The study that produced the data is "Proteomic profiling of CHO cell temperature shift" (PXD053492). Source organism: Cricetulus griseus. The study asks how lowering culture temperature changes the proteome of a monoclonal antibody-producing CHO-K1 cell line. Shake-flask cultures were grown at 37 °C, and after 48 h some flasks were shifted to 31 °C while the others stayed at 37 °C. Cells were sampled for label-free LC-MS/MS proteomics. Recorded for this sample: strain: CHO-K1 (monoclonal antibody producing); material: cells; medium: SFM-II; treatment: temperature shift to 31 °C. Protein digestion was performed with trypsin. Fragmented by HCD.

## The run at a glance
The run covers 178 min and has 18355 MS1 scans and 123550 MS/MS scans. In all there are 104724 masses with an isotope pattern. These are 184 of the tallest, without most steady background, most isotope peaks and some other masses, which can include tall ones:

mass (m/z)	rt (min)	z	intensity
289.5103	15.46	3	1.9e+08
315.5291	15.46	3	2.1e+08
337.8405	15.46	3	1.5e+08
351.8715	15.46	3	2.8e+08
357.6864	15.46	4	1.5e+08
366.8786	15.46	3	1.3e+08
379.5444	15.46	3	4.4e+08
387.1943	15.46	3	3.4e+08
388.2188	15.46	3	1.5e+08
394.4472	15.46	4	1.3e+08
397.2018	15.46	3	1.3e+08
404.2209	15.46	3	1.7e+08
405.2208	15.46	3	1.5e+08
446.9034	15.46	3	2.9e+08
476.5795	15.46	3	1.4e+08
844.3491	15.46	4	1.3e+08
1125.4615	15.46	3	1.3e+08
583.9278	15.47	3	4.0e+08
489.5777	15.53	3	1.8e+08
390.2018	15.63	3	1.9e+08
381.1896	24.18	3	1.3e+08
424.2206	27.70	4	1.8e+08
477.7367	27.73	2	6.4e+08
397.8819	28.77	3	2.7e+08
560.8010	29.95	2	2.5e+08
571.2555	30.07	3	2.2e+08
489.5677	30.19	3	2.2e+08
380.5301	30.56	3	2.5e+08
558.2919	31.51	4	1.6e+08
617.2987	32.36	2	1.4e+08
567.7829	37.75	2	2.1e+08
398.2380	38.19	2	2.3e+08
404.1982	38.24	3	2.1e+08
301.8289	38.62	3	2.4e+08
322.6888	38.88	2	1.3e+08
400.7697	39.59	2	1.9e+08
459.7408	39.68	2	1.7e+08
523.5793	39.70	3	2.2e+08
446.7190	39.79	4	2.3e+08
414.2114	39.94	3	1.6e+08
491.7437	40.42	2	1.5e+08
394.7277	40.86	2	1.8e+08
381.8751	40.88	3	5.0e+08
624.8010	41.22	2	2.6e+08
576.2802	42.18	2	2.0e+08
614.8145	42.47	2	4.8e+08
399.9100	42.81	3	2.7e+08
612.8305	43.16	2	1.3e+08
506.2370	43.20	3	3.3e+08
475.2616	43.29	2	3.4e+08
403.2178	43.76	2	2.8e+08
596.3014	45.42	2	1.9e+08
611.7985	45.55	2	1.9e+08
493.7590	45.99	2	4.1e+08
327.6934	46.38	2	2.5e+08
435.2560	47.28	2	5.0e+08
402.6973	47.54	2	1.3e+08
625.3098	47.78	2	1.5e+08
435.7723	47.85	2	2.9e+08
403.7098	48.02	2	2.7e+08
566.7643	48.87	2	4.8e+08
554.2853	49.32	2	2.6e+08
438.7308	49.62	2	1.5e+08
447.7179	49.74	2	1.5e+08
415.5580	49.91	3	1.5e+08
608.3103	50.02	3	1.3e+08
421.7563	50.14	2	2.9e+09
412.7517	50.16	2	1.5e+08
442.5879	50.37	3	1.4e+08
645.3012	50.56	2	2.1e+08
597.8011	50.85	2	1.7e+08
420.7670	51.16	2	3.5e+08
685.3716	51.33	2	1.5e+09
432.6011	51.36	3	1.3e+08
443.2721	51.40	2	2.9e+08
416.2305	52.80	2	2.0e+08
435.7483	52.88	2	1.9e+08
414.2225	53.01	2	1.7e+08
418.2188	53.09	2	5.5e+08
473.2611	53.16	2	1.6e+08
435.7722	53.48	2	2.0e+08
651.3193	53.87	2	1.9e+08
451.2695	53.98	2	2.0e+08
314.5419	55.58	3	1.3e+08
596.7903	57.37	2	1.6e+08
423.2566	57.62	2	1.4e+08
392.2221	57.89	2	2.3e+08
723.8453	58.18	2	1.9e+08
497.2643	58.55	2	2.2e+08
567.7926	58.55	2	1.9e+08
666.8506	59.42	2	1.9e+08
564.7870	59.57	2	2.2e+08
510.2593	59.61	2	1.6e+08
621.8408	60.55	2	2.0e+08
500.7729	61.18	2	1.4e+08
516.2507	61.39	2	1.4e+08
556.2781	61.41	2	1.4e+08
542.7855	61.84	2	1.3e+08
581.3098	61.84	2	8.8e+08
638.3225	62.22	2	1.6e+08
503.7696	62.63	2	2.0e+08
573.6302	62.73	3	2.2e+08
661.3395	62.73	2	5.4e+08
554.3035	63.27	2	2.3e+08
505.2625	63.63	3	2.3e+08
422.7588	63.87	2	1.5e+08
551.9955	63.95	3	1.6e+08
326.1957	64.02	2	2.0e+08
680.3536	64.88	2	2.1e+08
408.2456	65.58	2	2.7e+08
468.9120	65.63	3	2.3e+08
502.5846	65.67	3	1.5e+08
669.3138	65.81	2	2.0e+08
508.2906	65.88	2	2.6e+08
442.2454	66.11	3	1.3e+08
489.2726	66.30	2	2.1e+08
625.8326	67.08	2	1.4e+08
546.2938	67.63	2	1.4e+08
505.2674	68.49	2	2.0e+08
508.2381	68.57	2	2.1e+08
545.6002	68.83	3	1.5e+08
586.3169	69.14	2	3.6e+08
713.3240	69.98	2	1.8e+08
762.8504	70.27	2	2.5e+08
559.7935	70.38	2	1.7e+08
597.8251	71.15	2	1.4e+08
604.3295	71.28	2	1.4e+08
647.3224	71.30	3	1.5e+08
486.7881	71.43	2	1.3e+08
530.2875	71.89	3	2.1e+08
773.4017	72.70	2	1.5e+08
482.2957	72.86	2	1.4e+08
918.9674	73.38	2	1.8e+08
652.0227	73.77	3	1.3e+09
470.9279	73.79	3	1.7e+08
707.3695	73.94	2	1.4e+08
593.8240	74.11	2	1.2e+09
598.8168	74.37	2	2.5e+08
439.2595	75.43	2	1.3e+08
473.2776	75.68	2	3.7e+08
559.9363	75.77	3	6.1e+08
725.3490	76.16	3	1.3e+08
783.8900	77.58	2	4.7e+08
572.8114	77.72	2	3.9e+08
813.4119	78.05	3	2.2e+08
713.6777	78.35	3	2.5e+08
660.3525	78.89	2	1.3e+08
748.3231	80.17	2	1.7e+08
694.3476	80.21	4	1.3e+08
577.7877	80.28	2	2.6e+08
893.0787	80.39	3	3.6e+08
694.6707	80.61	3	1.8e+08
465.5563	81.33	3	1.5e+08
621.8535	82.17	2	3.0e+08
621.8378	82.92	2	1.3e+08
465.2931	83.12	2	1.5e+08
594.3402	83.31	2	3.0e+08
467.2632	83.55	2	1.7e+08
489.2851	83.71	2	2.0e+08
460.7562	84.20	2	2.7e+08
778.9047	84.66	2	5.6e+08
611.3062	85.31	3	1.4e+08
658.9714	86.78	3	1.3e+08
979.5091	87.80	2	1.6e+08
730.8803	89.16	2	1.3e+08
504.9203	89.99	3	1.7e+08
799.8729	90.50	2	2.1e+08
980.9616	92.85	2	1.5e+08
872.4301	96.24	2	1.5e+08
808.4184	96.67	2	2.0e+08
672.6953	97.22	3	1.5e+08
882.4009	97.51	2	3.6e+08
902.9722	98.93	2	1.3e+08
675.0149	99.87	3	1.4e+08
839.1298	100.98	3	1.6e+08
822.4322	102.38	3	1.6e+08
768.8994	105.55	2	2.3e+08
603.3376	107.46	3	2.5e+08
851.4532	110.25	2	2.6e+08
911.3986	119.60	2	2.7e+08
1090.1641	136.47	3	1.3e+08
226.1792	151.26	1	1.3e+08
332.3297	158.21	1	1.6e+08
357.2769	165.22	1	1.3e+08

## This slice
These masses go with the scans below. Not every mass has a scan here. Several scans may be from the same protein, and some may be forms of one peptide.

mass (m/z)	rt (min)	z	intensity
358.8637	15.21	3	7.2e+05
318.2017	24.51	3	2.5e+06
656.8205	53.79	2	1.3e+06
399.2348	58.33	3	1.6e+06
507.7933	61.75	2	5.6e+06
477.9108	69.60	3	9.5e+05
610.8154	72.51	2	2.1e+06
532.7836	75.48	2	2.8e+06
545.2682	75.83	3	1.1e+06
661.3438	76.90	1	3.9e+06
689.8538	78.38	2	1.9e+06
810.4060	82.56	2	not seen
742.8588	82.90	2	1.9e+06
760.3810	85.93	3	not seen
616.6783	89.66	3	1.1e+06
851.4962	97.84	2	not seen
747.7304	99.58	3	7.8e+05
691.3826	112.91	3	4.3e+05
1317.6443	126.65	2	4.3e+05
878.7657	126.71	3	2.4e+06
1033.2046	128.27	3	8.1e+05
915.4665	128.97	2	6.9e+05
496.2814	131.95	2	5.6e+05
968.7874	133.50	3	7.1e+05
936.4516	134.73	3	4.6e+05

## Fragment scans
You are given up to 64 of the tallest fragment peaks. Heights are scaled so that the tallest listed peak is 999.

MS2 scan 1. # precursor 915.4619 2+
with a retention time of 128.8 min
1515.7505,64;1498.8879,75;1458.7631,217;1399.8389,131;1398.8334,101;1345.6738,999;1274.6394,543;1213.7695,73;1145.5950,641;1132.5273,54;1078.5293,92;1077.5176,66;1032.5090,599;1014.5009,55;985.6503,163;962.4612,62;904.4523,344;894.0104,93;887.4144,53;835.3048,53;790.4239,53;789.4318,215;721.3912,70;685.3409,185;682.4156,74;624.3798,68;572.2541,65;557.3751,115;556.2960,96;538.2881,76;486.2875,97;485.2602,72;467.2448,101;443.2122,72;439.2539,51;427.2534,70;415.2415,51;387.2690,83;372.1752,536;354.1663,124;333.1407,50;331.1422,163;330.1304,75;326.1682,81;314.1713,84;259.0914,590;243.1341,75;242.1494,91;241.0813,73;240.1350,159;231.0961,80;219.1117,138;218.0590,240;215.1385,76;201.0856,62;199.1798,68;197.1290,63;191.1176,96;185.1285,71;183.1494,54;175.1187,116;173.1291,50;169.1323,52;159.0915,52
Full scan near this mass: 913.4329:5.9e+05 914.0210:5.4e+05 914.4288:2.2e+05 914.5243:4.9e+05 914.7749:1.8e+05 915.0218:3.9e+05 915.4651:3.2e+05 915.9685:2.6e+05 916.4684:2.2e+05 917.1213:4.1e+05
Match: no reliable match

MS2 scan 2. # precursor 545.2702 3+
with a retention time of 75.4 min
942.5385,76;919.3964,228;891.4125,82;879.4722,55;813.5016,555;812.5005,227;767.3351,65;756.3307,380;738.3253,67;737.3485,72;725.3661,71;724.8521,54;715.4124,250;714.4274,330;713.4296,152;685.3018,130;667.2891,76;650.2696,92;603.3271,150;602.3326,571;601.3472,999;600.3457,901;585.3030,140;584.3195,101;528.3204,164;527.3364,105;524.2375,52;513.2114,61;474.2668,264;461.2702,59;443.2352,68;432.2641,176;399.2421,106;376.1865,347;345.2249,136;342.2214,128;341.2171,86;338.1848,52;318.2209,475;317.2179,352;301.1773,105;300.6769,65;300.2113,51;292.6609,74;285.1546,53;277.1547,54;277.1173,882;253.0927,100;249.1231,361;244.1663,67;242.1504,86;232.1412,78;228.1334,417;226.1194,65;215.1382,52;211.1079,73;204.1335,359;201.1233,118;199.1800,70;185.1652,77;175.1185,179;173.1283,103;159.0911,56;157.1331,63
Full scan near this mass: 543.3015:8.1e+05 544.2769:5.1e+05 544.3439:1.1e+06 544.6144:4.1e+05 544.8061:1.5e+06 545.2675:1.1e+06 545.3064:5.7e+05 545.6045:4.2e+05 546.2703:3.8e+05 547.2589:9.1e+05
Match: DHPYTAAYLQELGR [99%]
From: peptidyl-tRNA hydrolase (Ptrhd1, G3GXN8)
Fragment assignments:
mz,ion
175.1185,y1
232.1412,y2
345.2249,y3
474.2668,y4
602.3326,y5
715.4124,y6
253.0927,b2
513.2114,b4
685.3018,b6
756.3307,b7
919.3964,b8
584.3195,y5-H2O
585.3030,y5-NH3
292.6609,y5-H2O++
667.2891,b6-H2O
738.3253,b7-H2O
Probably mixed in: FEVIPQSIR (2+, m/z 544.81): b2 277.1173, b3 376.1865, y5 600.3457, y6 713.4296, y7 812.5005

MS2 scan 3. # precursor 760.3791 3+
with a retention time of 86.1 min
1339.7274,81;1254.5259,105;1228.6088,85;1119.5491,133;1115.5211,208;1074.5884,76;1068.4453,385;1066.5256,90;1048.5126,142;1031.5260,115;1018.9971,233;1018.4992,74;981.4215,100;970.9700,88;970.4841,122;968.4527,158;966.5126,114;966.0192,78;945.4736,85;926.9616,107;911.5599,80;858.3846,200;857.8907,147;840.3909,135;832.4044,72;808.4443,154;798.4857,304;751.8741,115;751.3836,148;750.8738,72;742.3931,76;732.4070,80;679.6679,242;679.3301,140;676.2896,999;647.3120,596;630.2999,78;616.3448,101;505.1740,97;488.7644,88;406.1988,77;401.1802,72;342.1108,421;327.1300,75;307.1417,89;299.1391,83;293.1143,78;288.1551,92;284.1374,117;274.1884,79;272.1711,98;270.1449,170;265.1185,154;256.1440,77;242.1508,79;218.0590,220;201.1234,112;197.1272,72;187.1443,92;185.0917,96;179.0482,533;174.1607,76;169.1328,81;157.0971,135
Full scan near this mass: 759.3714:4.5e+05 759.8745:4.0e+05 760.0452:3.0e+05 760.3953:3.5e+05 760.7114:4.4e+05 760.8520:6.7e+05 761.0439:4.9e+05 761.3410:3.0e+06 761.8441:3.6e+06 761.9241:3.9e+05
Match: GC(+57.02)MDSIYLNGQELPLTSKPR [90%]
From: FAT atypical cadherin 1 (Fat1, A0A8C2MWG9)
Fragment assignments:
mz,ion
272.1711,y2
798.4857,y7
911.5599,y8
1339.7274,y12
808.4443,y14++
966.0192,y17++
1031.5260,y18++
218.0590,b2
966.5126,y17++ isotope
Probably mixed in: EYLFQEQYLC(+57.02)K (2+, m/z 760.85): b2 293.1143, y2 307.1417, b3 406.1988, y6 840.3909, y7 968.4527, y8 1115.5211, y9 1228.6088

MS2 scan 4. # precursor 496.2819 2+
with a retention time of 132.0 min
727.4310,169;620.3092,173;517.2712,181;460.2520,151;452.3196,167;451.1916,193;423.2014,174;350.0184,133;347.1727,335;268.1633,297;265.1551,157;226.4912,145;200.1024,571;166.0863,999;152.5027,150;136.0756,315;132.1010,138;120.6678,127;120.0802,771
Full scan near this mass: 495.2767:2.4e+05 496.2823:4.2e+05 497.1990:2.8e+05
Match: AQFIGPLVF [99%]
From: Phosducin-like protein 3 (Pdcl3, G3HHK4)
Fragment assignments:
mz,ion
166.0863,y1
265.1551,y2
200.1024,b2
347.1727,b3
460.2520,b4
517.2712,b5
268.1633,IGP internal
120.0802,imm. F

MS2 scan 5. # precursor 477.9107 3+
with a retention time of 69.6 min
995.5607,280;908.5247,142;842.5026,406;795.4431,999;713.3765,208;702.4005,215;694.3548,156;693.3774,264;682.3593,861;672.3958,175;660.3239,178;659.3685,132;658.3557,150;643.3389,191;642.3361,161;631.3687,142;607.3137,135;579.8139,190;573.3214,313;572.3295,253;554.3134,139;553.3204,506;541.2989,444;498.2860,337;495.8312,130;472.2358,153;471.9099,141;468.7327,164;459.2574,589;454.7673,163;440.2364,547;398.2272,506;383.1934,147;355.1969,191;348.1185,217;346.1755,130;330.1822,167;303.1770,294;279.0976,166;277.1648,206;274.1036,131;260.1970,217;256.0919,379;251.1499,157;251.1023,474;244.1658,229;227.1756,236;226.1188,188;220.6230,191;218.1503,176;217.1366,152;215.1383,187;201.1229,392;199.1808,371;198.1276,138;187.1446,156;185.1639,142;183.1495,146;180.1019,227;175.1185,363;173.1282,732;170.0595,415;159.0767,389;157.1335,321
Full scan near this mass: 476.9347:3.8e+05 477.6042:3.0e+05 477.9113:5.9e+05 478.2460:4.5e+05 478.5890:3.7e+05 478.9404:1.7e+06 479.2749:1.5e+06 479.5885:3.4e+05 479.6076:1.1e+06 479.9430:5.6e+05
Match: GTDYSILEIHAGR [99%]
From: FAT atypical cadherin 1 (Fat1, A0A8C2MWG9)
Fragment assignments:
mz,ion
175.1185,y1
303.1770,y3
440.2364,y4
220.6230,y4++
553.3204,y5
277.1648,y5++
682.3593,y6
795.4431,y7
398.2272,y7++
908.5247,y8
454.7673,y8++
995.5607,y9
498.2860,y9++
579.8139,y10++
159.0767,b2
274.1036,b3
256.0919,b3-H2O
471.9099,p-H2O+++
472.2358,p-NH3+++

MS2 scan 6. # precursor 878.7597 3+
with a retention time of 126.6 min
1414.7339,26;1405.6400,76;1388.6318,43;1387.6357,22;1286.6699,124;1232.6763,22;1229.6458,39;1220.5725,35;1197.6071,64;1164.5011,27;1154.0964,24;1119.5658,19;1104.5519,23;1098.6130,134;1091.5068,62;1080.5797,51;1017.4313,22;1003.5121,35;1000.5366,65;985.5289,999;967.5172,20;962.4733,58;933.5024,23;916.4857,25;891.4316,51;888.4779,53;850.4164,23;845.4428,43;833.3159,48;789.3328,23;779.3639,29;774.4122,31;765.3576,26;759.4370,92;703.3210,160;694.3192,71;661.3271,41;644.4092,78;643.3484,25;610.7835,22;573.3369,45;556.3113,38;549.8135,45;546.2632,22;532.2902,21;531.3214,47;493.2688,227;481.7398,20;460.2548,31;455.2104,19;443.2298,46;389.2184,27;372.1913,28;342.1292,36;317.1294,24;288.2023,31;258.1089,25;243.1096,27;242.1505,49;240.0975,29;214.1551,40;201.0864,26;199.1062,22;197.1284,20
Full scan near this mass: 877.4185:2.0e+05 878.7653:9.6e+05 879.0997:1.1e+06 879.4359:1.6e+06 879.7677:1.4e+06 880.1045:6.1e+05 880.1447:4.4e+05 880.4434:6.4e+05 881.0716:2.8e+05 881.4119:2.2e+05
Match: QLFALSC(+57.02)AAEEQGMLPEDLSGVIR [90%]
From: Guanine nucleotide-binding protein G(i) subunit alpha-2 (GNAI2, Q3HR13)
Fragment assignments:
mz,ion
288.2023,y2
531.3214,y5
644.4092,y6
759.4370,y7
888.4779,y8
985.5289,y9
493.2688,y9++
1098.6130,y10
549.8135,y10++
1229.6458,y11
1286.6699,y12
1414.7339,y13
242.1505,b2
389.2184,b3
460.2548,b4
573.3369,b5
891.4316,b8
962.4733,b9
1091.5068,b10
1220.5725,b11
1405.6400,b13
967.5172,y9-H2O
372.1913,b3-NH3
443.2298,b4-NH3
556.3113,b5-NH3
643.3484,b6-NH3
1387.6357,b13-H2O
214.1551,a2
201.0864,AE internal
240.0975,EQ-H2O internal
258.1089,EQ internal
317.1294,QGM internal
342.1292,PED internal
455.2104,LPED internal

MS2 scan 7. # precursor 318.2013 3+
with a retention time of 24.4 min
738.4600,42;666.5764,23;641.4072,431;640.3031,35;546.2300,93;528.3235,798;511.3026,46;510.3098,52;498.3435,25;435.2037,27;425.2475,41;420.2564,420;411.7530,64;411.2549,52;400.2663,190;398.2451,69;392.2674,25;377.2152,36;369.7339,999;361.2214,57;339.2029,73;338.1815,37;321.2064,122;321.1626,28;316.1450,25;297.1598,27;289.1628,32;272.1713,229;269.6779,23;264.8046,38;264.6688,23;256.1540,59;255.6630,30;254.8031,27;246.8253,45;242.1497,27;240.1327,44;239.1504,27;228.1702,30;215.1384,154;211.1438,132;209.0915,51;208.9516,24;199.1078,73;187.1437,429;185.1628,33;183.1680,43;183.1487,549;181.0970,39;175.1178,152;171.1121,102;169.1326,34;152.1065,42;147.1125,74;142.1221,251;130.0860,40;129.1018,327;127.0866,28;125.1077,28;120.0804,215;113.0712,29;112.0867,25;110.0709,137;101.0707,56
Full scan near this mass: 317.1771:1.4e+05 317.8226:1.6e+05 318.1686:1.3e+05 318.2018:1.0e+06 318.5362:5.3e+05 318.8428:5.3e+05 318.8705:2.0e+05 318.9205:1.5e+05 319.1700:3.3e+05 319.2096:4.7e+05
Match: ITPIQKPR [99%]
From: SWI/SNF related, matrix associated, actin dependent regulator of chromatin, subfamily a, member 4 (Smarca4, A0A8C2QJL0)
Fragment assignments:
mz,ion
175.1178,y1
272.1713,y2
400.2663,y3
528.3235,y4
264.6688,y4++
641.4072,y5
321.2064,y5++
738.4600,y6
369.7339,y6++
246.8253,y6+++
420.2564,y7++
215.1384,b2
510.3098,y4-H2O
511.3026,y4-NH3
256.1540,y4-NH3++
361.2214,y6-NH3++
411.2549,y7-H2O++
187.1437,a2
171.1121,TP-CO internal
181.0970,TP-H2O internal
183.1487,PI-CO internal
199.1078,TP internal
211.1438,PI internal
242.1497,IQ internal
339.2029,PIQ internal
101.0707,imm. Q
112.0867,imm. R-NH3

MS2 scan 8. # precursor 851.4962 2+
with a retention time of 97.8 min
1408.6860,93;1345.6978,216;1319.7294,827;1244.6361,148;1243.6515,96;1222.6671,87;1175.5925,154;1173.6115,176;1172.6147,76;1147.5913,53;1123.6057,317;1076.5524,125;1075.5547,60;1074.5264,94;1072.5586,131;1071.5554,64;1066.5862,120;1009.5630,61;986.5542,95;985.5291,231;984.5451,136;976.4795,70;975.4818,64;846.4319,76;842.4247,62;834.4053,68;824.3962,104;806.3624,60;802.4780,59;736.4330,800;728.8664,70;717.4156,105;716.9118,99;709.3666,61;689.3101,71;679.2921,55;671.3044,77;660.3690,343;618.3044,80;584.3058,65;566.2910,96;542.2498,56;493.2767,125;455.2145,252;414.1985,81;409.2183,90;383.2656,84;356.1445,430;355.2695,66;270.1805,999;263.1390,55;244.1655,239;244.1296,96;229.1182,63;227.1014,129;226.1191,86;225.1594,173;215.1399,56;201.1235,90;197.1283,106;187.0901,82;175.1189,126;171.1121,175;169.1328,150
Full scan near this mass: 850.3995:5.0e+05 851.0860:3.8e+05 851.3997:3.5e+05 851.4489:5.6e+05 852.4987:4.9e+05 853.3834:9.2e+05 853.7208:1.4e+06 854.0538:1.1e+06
Match: GLVLPVGGSSVPGPLQPK [99%]
From: Mediator of RNA polymerase II transcription subunit 25 (Med25, A0A9J7G4X6)
Fragment assignments:
mz,ion
244.1655,y2
736.4330,y7
1009.5630,y10
1066.5862,y11
1123.6057,y12
1222.6671,y13
1319.7294,y14
660.3690,y14++
716.9118,y15++
171.1121,b2
270.1805,b3
383.2656,b4
355.2695,a4
169.1328,PV-CO internal
197.1283,PV internal
226.1191,QP internal
493.2767,PGPLQ internal
717.4156,y15++ isotope

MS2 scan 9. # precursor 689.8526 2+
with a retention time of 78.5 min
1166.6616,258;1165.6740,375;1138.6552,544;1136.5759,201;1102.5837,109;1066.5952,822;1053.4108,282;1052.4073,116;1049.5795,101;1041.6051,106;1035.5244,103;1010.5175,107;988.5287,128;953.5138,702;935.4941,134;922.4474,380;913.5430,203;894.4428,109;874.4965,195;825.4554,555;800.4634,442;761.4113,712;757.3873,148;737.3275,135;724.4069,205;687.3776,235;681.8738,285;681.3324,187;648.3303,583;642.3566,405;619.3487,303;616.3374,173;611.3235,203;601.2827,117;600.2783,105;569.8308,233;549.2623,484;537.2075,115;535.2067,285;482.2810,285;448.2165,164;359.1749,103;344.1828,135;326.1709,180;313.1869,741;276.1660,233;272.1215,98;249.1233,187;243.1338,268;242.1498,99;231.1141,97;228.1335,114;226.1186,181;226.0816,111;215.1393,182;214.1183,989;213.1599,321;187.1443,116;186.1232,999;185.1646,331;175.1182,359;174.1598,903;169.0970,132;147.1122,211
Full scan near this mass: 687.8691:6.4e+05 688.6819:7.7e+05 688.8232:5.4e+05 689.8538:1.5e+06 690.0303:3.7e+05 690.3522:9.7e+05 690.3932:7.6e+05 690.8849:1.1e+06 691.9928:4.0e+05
Match: EFNNLLVTGTDR [99%]
From: Liprin-alpha-1 isoform X1 (Ppfia1, A0A9J7JI98)
Fragment assignments:
mz,ion
175.1182,y1
448.2165,y4
549.2623,y5
648.3303,y6
761.4113,y7
874.4965,y8
1102.5837,y10
600.2783,b5-H2O
249.1233,a2
681.3324,p-NH3++

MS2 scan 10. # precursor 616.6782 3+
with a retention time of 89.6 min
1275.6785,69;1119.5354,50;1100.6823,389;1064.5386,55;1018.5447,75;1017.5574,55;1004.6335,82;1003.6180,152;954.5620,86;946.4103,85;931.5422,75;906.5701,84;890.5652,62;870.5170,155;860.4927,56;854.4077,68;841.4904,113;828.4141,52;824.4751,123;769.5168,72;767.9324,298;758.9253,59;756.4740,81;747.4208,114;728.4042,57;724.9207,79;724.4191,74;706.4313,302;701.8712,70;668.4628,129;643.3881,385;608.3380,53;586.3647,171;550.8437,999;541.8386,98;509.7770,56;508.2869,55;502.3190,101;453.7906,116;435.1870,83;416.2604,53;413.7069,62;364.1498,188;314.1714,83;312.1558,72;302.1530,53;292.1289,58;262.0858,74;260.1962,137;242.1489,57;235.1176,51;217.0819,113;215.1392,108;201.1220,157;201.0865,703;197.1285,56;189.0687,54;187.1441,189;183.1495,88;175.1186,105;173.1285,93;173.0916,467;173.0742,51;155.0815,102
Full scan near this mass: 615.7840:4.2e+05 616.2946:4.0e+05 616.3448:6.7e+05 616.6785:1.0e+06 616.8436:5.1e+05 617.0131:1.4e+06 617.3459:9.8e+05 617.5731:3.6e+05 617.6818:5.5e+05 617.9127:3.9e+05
Match: AEISEFAPPHTPVVLIK [99%]
From: FAT atypical cadherin 1 (Fat1, A0A8C2MWG9)
Fragment assignments:
mz,ion
260.1962,y2
187.1441,y3++
668.4628,y6
769.5168,y7
906.5701,y8
453.7906,y8++
1003.6180,y9
502.3190,y9++
1100.6823,y10
550.8437,y10++
586.3647,y11++
724.4191,y13++
767.9324,y14++
824.4751,y15++
201.0865,b2
314.1714,b3
541.8386,y10-H2O++
758.9253,y14-H2O++
173.0916,a2
173.1285,IS-CO internal
197.1285,PV internal
201.1220,IS internal
217.0819,SE internal
235.1176,PH internal
364.1498,SEF internal
435.1870,SEFA internal
724.9207,y13++ isotope

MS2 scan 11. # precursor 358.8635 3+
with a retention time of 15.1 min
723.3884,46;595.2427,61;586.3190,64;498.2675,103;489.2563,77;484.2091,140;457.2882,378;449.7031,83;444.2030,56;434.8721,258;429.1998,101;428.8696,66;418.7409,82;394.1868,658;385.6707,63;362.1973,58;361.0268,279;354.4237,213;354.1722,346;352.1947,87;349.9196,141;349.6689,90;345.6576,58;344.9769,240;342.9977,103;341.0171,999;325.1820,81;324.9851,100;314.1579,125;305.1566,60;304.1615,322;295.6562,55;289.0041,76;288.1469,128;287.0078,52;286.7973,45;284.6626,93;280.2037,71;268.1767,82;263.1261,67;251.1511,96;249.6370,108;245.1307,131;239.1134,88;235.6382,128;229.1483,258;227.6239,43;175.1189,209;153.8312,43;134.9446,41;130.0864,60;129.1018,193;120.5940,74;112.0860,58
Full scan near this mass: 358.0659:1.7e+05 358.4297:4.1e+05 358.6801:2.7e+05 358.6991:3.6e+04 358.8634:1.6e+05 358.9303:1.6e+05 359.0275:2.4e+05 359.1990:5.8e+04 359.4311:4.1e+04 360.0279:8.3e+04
Match: THLHEPGKR [99%]
From: E3 ubiquitin-protein ligase makorin-2 (Mkrn2, A0A3L7H7K3)
Fragment assignments:
mz,ion
175.1189,y1
457.2882,y4
229.1483,y4++
723.3884,y6
362.1973,y6++
418.7409,y7++
325.1820,y8+++
239.1134,b2
352.1947,b3
489.2563,b4
245.1307,b4++
284.6626,y5-H2O++
112.0860,imm. R-NH3

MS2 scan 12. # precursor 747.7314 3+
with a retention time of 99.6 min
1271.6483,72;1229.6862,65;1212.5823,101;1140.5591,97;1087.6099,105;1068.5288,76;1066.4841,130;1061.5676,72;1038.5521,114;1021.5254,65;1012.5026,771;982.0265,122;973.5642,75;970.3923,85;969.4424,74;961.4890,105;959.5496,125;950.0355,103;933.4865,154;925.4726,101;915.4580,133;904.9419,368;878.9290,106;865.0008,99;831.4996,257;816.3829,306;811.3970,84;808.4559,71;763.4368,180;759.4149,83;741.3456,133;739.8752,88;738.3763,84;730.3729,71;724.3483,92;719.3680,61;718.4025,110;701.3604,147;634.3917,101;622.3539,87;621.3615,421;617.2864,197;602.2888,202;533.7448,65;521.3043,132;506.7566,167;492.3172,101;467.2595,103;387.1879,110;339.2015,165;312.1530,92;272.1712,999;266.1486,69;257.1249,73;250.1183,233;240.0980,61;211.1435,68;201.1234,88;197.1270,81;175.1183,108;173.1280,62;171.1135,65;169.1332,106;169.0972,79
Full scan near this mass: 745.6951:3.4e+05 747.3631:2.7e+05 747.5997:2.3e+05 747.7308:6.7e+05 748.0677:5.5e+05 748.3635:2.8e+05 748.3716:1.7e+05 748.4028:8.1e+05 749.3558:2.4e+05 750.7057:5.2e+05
Match: AAPPALLEPLQQPVDVSQDPR [99%]
From: Mediator of RNA polymerase II transcription subunit 25 (Med25, A0A9J7G4X6)
Fragment assignments:
mz,ion
175.1183,y1
272.1712,y2
602.2888,y5
701.3604,y6
816.3829,y7
915.4580,y8
1012.5026,y9
506.7566,y9++
1140.5591,y10
739.8752,y13++
521.3043,b6
634.3917,b7
763.4368,b8
973.5642,b10
1229.6862,b12
266.1486,APP internal
312.1530,PVD internal
339.2015,PLQ internal
467.2595,PLQQ internal
492.3172,PPALL internal
621.3615,PPALLE internal

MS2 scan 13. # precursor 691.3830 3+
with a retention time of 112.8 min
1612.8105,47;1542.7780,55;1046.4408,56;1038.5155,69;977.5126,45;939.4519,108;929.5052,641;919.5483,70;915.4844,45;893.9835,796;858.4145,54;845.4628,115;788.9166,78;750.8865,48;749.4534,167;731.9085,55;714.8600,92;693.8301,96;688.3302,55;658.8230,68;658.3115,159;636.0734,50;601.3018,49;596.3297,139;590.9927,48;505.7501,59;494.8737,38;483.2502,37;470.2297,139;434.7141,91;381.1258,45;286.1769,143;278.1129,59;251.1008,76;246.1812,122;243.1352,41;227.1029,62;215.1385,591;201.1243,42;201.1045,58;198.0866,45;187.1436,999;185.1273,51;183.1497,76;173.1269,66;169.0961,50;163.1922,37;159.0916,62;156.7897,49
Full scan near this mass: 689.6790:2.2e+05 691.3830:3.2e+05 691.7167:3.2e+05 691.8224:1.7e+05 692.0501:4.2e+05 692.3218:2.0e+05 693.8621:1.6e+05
Match: TLAPLDREEQAVYNLLVK [90%]
From: FAT atypical cadherin 1 (Fat1, A0A8C2MWG9)
Fragment assignments:
mz,ion
246.1812,y2
749.4534,y6
919.5483,y8
788.9166,y13++
845.4628,y14++
893.9835,y15++
596.3297,y15+++
929.5052,y16++
215.1385,b2
286.1769,b3
187.1436,a2
169.0961,AP internal
185.1273,LA internal
278.1129,YN internal

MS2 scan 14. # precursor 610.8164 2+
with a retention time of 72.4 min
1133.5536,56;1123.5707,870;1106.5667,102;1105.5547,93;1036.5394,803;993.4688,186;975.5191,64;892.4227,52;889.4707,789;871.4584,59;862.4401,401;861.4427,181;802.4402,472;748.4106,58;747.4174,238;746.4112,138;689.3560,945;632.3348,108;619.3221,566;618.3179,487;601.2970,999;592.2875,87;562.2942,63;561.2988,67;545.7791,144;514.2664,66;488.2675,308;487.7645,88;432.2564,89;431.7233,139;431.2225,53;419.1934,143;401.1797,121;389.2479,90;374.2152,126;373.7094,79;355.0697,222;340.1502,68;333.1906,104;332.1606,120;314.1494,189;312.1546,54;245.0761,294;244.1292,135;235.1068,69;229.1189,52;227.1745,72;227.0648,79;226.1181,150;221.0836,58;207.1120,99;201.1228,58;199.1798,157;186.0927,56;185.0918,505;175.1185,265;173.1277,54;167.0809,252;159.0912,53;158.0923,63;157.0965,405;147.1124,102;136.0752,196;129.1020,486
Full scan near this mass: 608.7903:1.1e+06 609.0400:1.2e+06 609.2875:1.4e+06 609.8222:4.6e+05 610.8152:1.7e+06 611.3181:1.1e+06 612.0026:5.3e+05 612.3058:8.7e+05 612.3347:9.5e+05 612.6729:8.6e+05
Match: PSFSLGNETLR [99%]
From: Xaa-Pro dipeptidase (Pepd, A0A9J7GL37)
Fragment assignments:
mz,ion
175.1185,y1
389.2479,y3
632.3348,y5
689.3560,y6
802.4402,y7
889.4707,y8
1036.5394,y9
1123.5707,y10
562.2942,y10++
185.0918,b2
332.1606,b3
419.1934,b4
158.0923,y1-NH3
871.4584,y8-H2O
1105.5547,y10-H2O
167.0809,b2-H2O
314.1494,b3-H2O
401.1797,b4-H2O
514.2664,b5-H2O
157.0965,a2
173.1277,SL-CO internal
201.1228,SL internal
207.1120,SF-CO internal
235.1068,SF internal
1106.5667,y10-H2O isotope

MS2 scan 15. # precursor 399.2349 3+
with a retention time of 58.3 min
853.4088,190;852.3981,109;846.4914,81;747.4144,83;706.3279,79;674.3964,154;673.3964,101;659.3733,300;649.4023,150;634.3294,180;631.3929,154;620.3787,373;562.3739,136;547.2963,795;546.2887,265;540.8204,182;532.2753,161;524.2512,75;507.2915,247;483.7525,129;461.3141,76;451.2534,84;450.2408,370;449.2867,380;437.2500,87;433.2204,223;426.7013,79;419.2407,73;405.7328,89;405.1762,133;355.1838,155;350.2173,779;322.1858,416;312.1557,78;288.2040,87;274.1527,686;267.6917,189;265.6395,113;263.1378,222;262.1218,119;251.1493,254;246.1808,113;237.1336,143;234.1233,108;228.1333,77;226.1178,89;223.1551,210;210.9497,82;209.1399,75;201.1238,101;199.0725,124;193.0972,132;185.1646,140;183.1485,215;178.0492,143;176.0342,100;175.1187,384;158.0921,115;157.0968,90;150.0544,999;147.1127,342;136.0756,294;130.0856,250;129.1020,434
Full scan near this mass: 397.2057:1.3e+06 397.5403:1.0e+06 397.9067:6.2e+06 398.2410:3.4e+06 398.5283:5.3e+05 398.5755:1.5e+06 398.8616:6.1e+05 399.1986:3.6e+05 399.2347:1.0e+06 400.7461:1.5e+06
Match: VIHVISPQFR [99%]
From: FAT atypical cadherin 1 (Fat1, A0A8C2MWG9)
Fragment assignments:
mz,ion
175.1187,y1
322.1858,y2
450.2408,y3
547.2963,y4
274.1527,y4++
634.3294,y5
747.4144,y6
846.4914,y7
350.2173,b3
449.2867,b4
562.3739,b5
649.4023,b6
158.0921,y1-NH3
433.2204,y3-NH3
265.6395,y4-NH3++
631.3929,b6-H2O
185.1646,a2
437.2500,HVIS internal

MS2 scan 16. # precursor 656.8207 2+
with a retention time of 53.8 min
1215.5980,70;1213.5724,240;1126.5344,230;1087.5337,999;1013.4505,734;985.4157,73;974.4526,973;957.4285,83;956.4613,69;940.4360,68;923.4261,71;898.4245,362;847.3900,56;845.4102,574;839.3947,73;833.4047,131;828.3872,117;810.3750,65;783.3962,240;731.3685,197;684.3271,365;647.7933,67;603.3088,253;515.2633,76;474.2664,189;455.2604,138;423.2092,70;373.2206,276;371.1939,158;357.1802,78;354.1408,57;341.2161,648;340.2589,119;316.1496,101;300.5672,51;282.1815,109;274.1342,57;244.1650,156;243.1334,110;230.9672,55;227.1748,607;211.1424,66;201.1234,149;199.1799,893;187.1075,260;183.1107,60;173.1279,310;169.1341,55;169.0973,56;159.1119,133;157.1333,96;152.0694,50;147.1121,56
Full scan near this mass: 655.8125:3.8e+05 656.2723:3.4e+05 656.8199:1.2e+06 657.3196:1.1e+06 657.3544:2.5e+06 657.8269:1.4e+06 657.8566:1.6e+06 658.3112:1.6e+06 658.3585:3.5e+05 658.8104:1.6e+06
Match: VSLDDVNDNPPK [99%]
From: FAT atypical cadherin 1 (Fat1, A0A8C2MWG9)
Fragment assignments:
mz,ion
147.1121,y1
244.1650,y2
341.2161,y3
455.2604,y4
684.3271,y6
783.3962,y7
898.4245,y8
1013.4505,y9
1126.5344,y10
1213.5724,y11
187.1075,b2
169.0973,b2-H2O
282.1815,b3-H2O
159.1119,a2
316.1496,SLD internal

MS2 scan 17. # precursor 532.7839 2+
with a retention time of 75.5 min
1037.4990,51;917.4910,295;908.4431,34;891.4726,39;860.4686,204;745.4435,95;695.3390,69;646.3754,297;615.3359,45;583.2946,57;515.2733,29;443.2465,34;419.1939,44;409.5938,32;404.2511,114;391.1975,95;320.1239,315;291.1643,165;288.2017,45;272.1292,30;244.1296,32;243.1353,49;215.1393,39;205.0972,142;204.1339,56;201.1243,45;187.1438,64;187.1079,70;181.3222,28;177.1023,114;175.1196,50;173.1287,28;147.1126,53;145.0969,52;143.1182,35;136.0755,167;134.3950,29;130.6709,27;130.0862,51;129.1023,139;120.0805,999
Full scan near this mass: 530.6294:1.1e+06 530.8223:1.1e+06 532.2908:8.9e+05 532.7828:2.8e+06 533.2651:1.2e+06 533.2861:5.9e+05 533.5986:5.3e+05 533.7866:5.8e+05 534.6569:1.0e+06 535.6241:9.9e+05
Match: FGDVLEISGK [99%]
From: Phosducin-like protein 3 (Pdcl3, G3HHK4)
Fragment assignments:
mz,ion
147.1126,y1
204.1339,y2
291.1643,y3
404.2511,y4
646.3754,y6
745.4435,y7
860.4686,y8
917.4910,y9
205.0972,b2
320.1239,b3
419.1939,b4
129.1023,y1-H2O
130.0862,y1-NH3
187.1079,y2-NH3
177.1023,a2
391.1975,a4
173.1287,IS-CO internal
201.1243,IS internal
215.1393,LE-CO internal
243.1353,LE internal
443.2465,LEIS internal
120.0805,imm. F

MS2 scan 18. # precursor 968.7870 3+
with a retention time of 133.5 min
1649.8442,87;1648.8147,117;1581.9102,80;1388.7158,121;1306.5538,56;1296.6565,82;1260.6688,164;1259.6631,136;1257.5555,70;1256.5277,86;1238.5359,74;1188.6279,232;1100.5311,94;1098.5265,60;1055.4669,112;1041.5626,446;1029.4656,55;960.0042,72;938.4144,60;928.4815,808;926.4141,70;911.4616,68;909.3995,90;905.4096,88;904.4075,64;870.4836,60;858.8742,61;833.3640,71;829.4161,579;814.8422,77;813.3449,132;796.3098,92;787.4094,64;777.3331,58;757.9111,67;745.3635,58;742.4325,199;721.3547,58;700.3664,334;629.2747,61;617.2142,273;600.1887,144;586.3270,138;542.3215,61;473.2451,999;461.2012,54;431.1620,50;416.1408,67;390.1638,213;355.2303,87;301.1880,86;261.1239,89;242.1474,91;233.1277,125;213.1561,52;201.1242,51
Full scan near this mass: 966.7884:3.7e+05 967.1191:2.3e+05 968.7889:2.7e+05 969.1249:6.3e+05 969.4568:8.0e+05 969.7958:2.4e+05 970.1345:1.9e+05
Match: DANDNSPVLESNPYEAFIVENLPGGSR [99%]
From: FAT atypical cadherin 1 (Fat1, A0A8C2MWG9)
Fragment assignments:
mz,ion
473.2451,y5
586.3270,y6
700.3664,y7
829.4161,y8
928.4815,y9
1041.5626,y10
1188.6279,y11
1259.6631,y12
1388.7158,y13
1648.8147,y15
416.1408,b4
617.2142,b6
813.3449,b8
926.4141,b9
1055.4669,b10
1256.5277,b12
911.4616,y9-NH3
600.1887,b6-NH3
796.3098,b8-NH3
909.3995,b9-NH3
1238.5359,b12-H2O
233.1277,PY-CO internal
261.1239,PY internal
390.1638,PYE internal
461.2012,PYEA internal
721.3547,PYEAFI internal
1260.6688,y12 isotope

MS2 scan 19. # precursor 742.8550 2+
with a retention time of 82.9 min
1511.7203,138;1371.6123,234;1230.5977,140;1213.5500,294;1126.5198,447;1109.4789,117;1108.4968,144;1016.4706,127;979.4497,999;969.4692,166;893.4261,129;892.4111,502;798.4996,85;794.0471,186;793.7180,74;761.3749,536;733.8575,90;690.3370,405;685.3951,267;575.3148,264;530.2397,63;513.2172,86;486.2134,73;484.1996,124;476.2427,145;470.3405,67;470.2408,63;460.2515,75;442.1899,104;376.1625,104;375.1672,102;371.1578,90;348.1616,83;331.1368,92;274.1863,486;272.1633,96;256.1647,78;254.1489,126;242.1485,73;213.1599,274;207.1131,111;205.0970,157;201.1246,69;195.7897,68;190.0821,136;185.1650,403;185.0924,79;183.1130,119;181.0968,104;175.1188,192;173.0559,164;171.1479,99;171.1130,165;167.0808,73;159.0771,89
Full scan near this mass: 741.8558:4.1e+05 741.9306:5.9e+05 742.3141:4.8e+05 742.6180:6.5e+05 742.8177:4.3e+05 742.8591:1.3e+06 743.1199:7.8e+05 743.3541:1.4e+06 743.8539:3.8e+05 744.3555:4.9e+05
Match: IGTSFSMADVSDVR [99%]
From: 18S rRNA (pseudouridine(1248)-N1)-methyltransferase (Emg1, G3GUQ7)
Fragment assignments:
mz,ion
175.1188,y1
274.1863,y2
476.2427,y4
575.3148,y5
690.3370,y6
761.3749,y7
892.4111,y8
979.4497,y9
1126.5198,y10
1213.5500,y11
1371.6123,y13
171.1130,b2
272.1633,b3
1108.4968,y10-H2O
1109.4789,y10-NH3
254.1489,b3-H2O
733.8575,p-H2O++
159.0771,GT internal

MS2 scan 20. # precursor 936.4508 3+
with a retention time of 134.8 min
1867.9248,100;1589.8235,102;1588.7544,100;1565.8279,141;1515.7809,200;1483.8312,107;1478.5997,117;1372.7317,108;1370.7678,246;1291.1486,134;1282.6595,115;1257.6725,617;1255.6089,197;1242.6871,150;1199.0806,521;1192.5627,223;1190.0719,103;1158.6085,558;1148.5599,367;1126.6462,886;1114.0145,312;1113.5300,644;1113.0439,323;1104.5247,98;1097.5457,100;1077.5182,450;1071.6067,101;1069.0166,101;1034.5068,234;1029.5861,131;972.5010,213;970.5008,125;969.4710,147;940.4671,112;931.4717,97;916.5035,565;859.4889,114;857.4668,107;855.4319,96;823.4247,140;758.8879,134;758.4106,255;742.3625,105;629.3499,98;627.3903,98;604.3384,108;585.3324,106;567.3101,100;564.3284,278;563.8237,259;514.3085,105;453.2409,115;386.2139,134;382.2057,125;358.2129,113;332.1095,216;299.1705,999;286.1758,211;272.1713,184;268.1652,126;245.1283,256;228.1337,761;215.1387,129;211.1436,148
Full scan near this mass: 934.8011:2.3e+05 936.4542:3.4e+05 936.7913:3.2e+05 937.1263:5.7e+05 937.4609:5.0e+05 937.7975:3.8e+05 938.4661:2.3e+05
Match: FSEPFYTYAISEDMPIGTEIDLIR [90%]
From: FAT atypical cadherin 1 (Fat1, A0A8C2MWG9)
Fragment assignments:
mz,ion
859.4889,y7
916.5035,y8
1029.5861,y9
1126.6462,y10
563.8237,y10++
1257.6725,y11
629.3499,y11++
1372.7317,y12
742.3625,y13-H2O++
564.3284,y10++ isotope

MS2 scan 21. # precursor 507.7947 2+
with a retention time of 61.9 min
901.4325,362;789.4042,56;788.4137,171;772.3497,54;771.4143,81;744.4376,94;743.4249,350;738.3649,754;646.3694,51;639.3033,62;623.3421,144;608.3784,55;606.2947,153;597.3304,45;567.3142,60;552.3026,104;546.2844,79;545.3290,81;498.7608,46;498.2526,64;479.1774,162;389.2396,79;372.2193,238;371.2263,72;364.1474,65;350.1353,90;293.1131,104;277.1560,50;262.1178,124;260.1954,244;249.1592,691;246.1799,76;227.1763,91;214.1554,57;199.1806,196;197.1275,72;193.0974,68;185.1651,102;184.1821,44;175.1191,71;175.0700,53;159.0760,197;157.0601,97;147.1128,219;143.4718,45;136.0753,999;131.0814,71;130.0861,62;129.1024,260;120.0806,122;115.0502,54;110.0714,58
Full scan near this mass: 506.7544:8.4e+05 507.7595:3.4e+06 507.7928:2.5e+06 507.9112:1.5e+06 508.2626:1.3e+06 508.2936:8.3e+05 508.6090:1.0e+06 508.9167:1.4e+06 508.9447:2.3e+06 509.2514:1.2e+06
Match: SALPTGIEVK [95%]
From: FAT atypical cadherin 1 (Fat1, A0A8C2MWG9)
Fragment assignments:
mz,ion
147.1128,y1
246.1799,y2
545.3290,y5
646.3694,y6
743.4249,y7
372.2193,y7++
159.0760,b2
129.1024,y1-H2O
130.0861,y1-NH3
131.0814,a2
Probably mixed in: LYDAYELK (2+, m/z 507.76): y2 260.1954, b2 277.1560, y3 389.2396, y4 552.3026, y5 623.3421, y6 738.3649, y7 901.4325

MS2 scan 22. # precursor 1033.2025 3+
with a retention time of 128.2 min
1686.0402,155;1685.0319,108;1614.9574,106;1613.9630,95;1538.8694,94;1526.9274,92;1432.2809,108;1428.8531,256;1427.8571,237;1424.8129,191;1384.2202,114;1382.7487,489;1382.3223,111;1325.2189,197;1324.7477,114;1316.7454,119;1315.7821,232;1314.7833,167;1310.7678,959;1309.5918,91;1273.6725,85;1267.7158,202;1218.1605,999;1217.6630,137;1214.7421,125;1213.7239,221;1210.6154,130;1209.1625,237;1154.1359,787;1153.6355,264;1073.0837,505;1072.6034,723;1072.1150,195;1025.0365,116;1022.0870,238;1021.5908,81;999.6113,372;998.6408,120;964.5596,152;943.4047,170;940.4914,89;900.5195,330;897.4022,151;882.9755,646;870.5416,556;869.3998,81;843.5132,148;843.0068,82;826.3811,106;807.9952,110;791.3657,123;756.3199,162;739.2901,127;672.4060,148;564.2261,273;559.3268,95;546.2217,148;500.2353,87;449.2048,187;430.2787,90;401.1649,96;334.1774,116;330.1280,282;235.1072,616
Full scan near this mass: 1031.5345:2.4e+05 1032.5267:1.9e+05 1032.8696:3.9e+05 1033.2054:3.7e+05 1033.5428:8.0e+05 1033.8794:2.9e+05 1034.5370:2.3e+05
Match: YAVDDVQYTDEIASVLTSQKPSALLTLR via the M+1 peak [55%]; or YAVDDVQ(+0.98)YTDEIASVLTSQKPSALLTLR [5%]; or other [40%]
From: Xaa-Pro dipeptidase (Pepd, A0A9J7GL37), if the peptide is right
Fragment assignments (top candidate):
mz,ion
870.5416,y8
998.6408,y9
1213.7239,y11
1314.7833,y12
1427.8571,y13
1526.9274,y14
1613.9630,y15
843.0068,y16++
1021.5908,y19++
1072.1150,y20++
1153.6355,y21++
1217.6630,y22++
235.1072,b2
334.1774,b3
449.2048,b4
564.2261,b5
791.3657,b7
1209.1625,y22-NH3++
546.2217,b5-H2O
330.1280,VDD internal
401.1649,AVDD internal
843.5132,y16++ isotope
1022.0870,y19++ isotope
1154.1359,y21++ isotope
1218.1605,y22++ isotope
1315.7821,y12 isotope
1428.8531,y13 isotope
1614.9574,y15 isotope

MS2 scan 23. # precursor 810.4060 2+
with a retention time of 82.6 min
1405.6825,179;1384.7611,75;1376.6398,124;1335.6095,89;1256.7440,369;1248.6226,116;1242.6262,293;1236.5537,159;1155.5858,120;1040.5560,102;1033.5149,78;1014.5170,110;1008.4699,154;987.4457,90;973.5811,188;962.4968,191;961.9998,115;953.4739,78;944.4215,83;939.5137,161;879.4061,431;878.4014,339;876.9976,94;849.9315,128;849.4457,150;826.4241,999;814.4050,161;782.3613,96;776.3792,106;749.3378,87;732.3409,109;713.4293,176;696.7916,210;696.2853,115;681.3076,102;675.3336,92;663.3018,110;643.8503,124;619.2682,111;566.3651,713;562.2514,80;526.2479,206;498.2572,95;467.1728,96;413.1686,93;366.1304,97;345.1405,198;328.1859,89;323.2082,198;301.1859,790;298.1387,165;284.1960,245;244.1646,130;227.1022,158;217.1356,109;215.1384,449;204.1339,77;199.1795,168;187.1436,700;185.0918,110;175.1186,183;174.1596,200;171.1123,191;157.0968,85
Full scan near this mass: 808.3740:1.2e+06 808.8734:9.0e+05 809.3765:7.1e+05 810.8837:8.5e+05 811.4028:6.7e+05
Match: TLYSDTIPEDALPGK [99%]
From: FAT atypical cadherin 1 (Fat1, A0A8C2MWG9)
Fragment assignments:
mz,ion
204.1339,y2
301.1859,y3
826.4241,y8
939.5137,y9
1040.5560,y10
1155.5858,y11
1242.6262,y12
1405.6825,y13
215.1384,b2
681.3076,b6
562.2514,b5-H2O
663.3018,b6-H2O
776.3792,b7-H2O
187.1436,a2
366.1304,YSD internal
413.1686,PEDA internal
467.1728,YSDT internal
526.2479,PEDAL internal

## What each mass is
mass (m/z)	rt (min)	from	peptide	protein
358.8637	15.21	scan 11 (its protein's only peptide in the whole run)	THLHEPGKR	Mkrn2 (rests on one peptide)
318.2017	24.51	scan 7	ITPIQKPR	Smarca4
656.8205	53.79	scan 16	VSLDDVNDNPPK	Fat1
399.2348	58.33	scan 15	VIHVISPQFR	Fat1
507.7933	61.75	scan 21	SALPTGIEVK	Fat1
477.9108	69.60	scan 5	GTDYSILEIHAGR	Fat1
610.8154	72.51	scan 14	PSFSLGNETLR	Pepd
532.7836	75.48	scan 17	FGDVLEISGK	Pdcl3
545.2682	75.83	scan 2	DHPYTAAYLQELGR	Ptrhd1
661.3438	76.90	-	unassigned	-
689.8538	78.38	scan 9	EFNNLLVTGTDR	Ppfia1
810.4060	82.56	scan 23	TLYSDTIPEDALPGK	Fat1
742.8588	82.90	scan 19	IGTSFSMADVSDVR	Emg1
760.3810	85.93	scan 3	GC(+57.02)MDSIYLNGQELPLTSKPR	Fat1
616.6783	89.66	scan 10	AEISEFAPPHTPVVLIK	Fat1
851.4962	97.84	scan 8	GLVLPVGGSSVPGPLQPK	Med25
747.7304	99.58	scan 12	AAPPALLEPLQQPVDVSQDPR	Med25
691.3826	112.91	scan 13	TLAPLDREEQAVYNLLVK	Fat1
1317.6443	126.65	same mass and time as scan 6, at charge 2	QLFALSC(+57.02)AAEEQGMLPEDLSGVIR	GNAI2
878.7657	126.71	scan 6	QLFALSC(+57.02)AAEEQGMLPEDLSGVIR	GNAI2
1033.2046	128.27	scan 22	YAVDDVQYTDEIASVLTSQKPSALLTLR via the M+1 peak (uncertain)	Pepd, if the peptide is right
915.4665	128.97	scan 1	unassigned	-
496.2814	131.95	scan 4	AQFIGPLVF	Pdcl3
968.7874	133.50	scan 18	DANDNSPVLESNPYEAFIVENLPGGSR	Fat1
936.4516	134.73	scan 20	FSEPFYTYAISEDMPIGTEIDLIR	Fat1

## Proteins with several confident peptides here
- Scans 3, 5, 10, 13, 15, 16, 18, 20, 21 and 23: 10 peptides of FAT atypical cadherin 1 (Fat1, A0A8C2MWG9). These scans cover residues 353-362, 375-391, 719-728, 916-927, 2704-2727, 2802-2828, 3027-3041, 3082-3099, 3874-3886 and 3976-3995 of its 4601 residues.
- Scans 4 and 17: 2 peptides of Phosducin-like protein 3 (Pdcl3, G3HHK4). These scans cover residues 93-102 and 178-186 of its 241 residues.
- Scans 8 and 12: 2 peptides of Mediator of RNA polymerase II transcription subunit 25 (Med25, A0A9J7G4X6). These scans cover residues 198-218 and 225-242 of its 798 residues.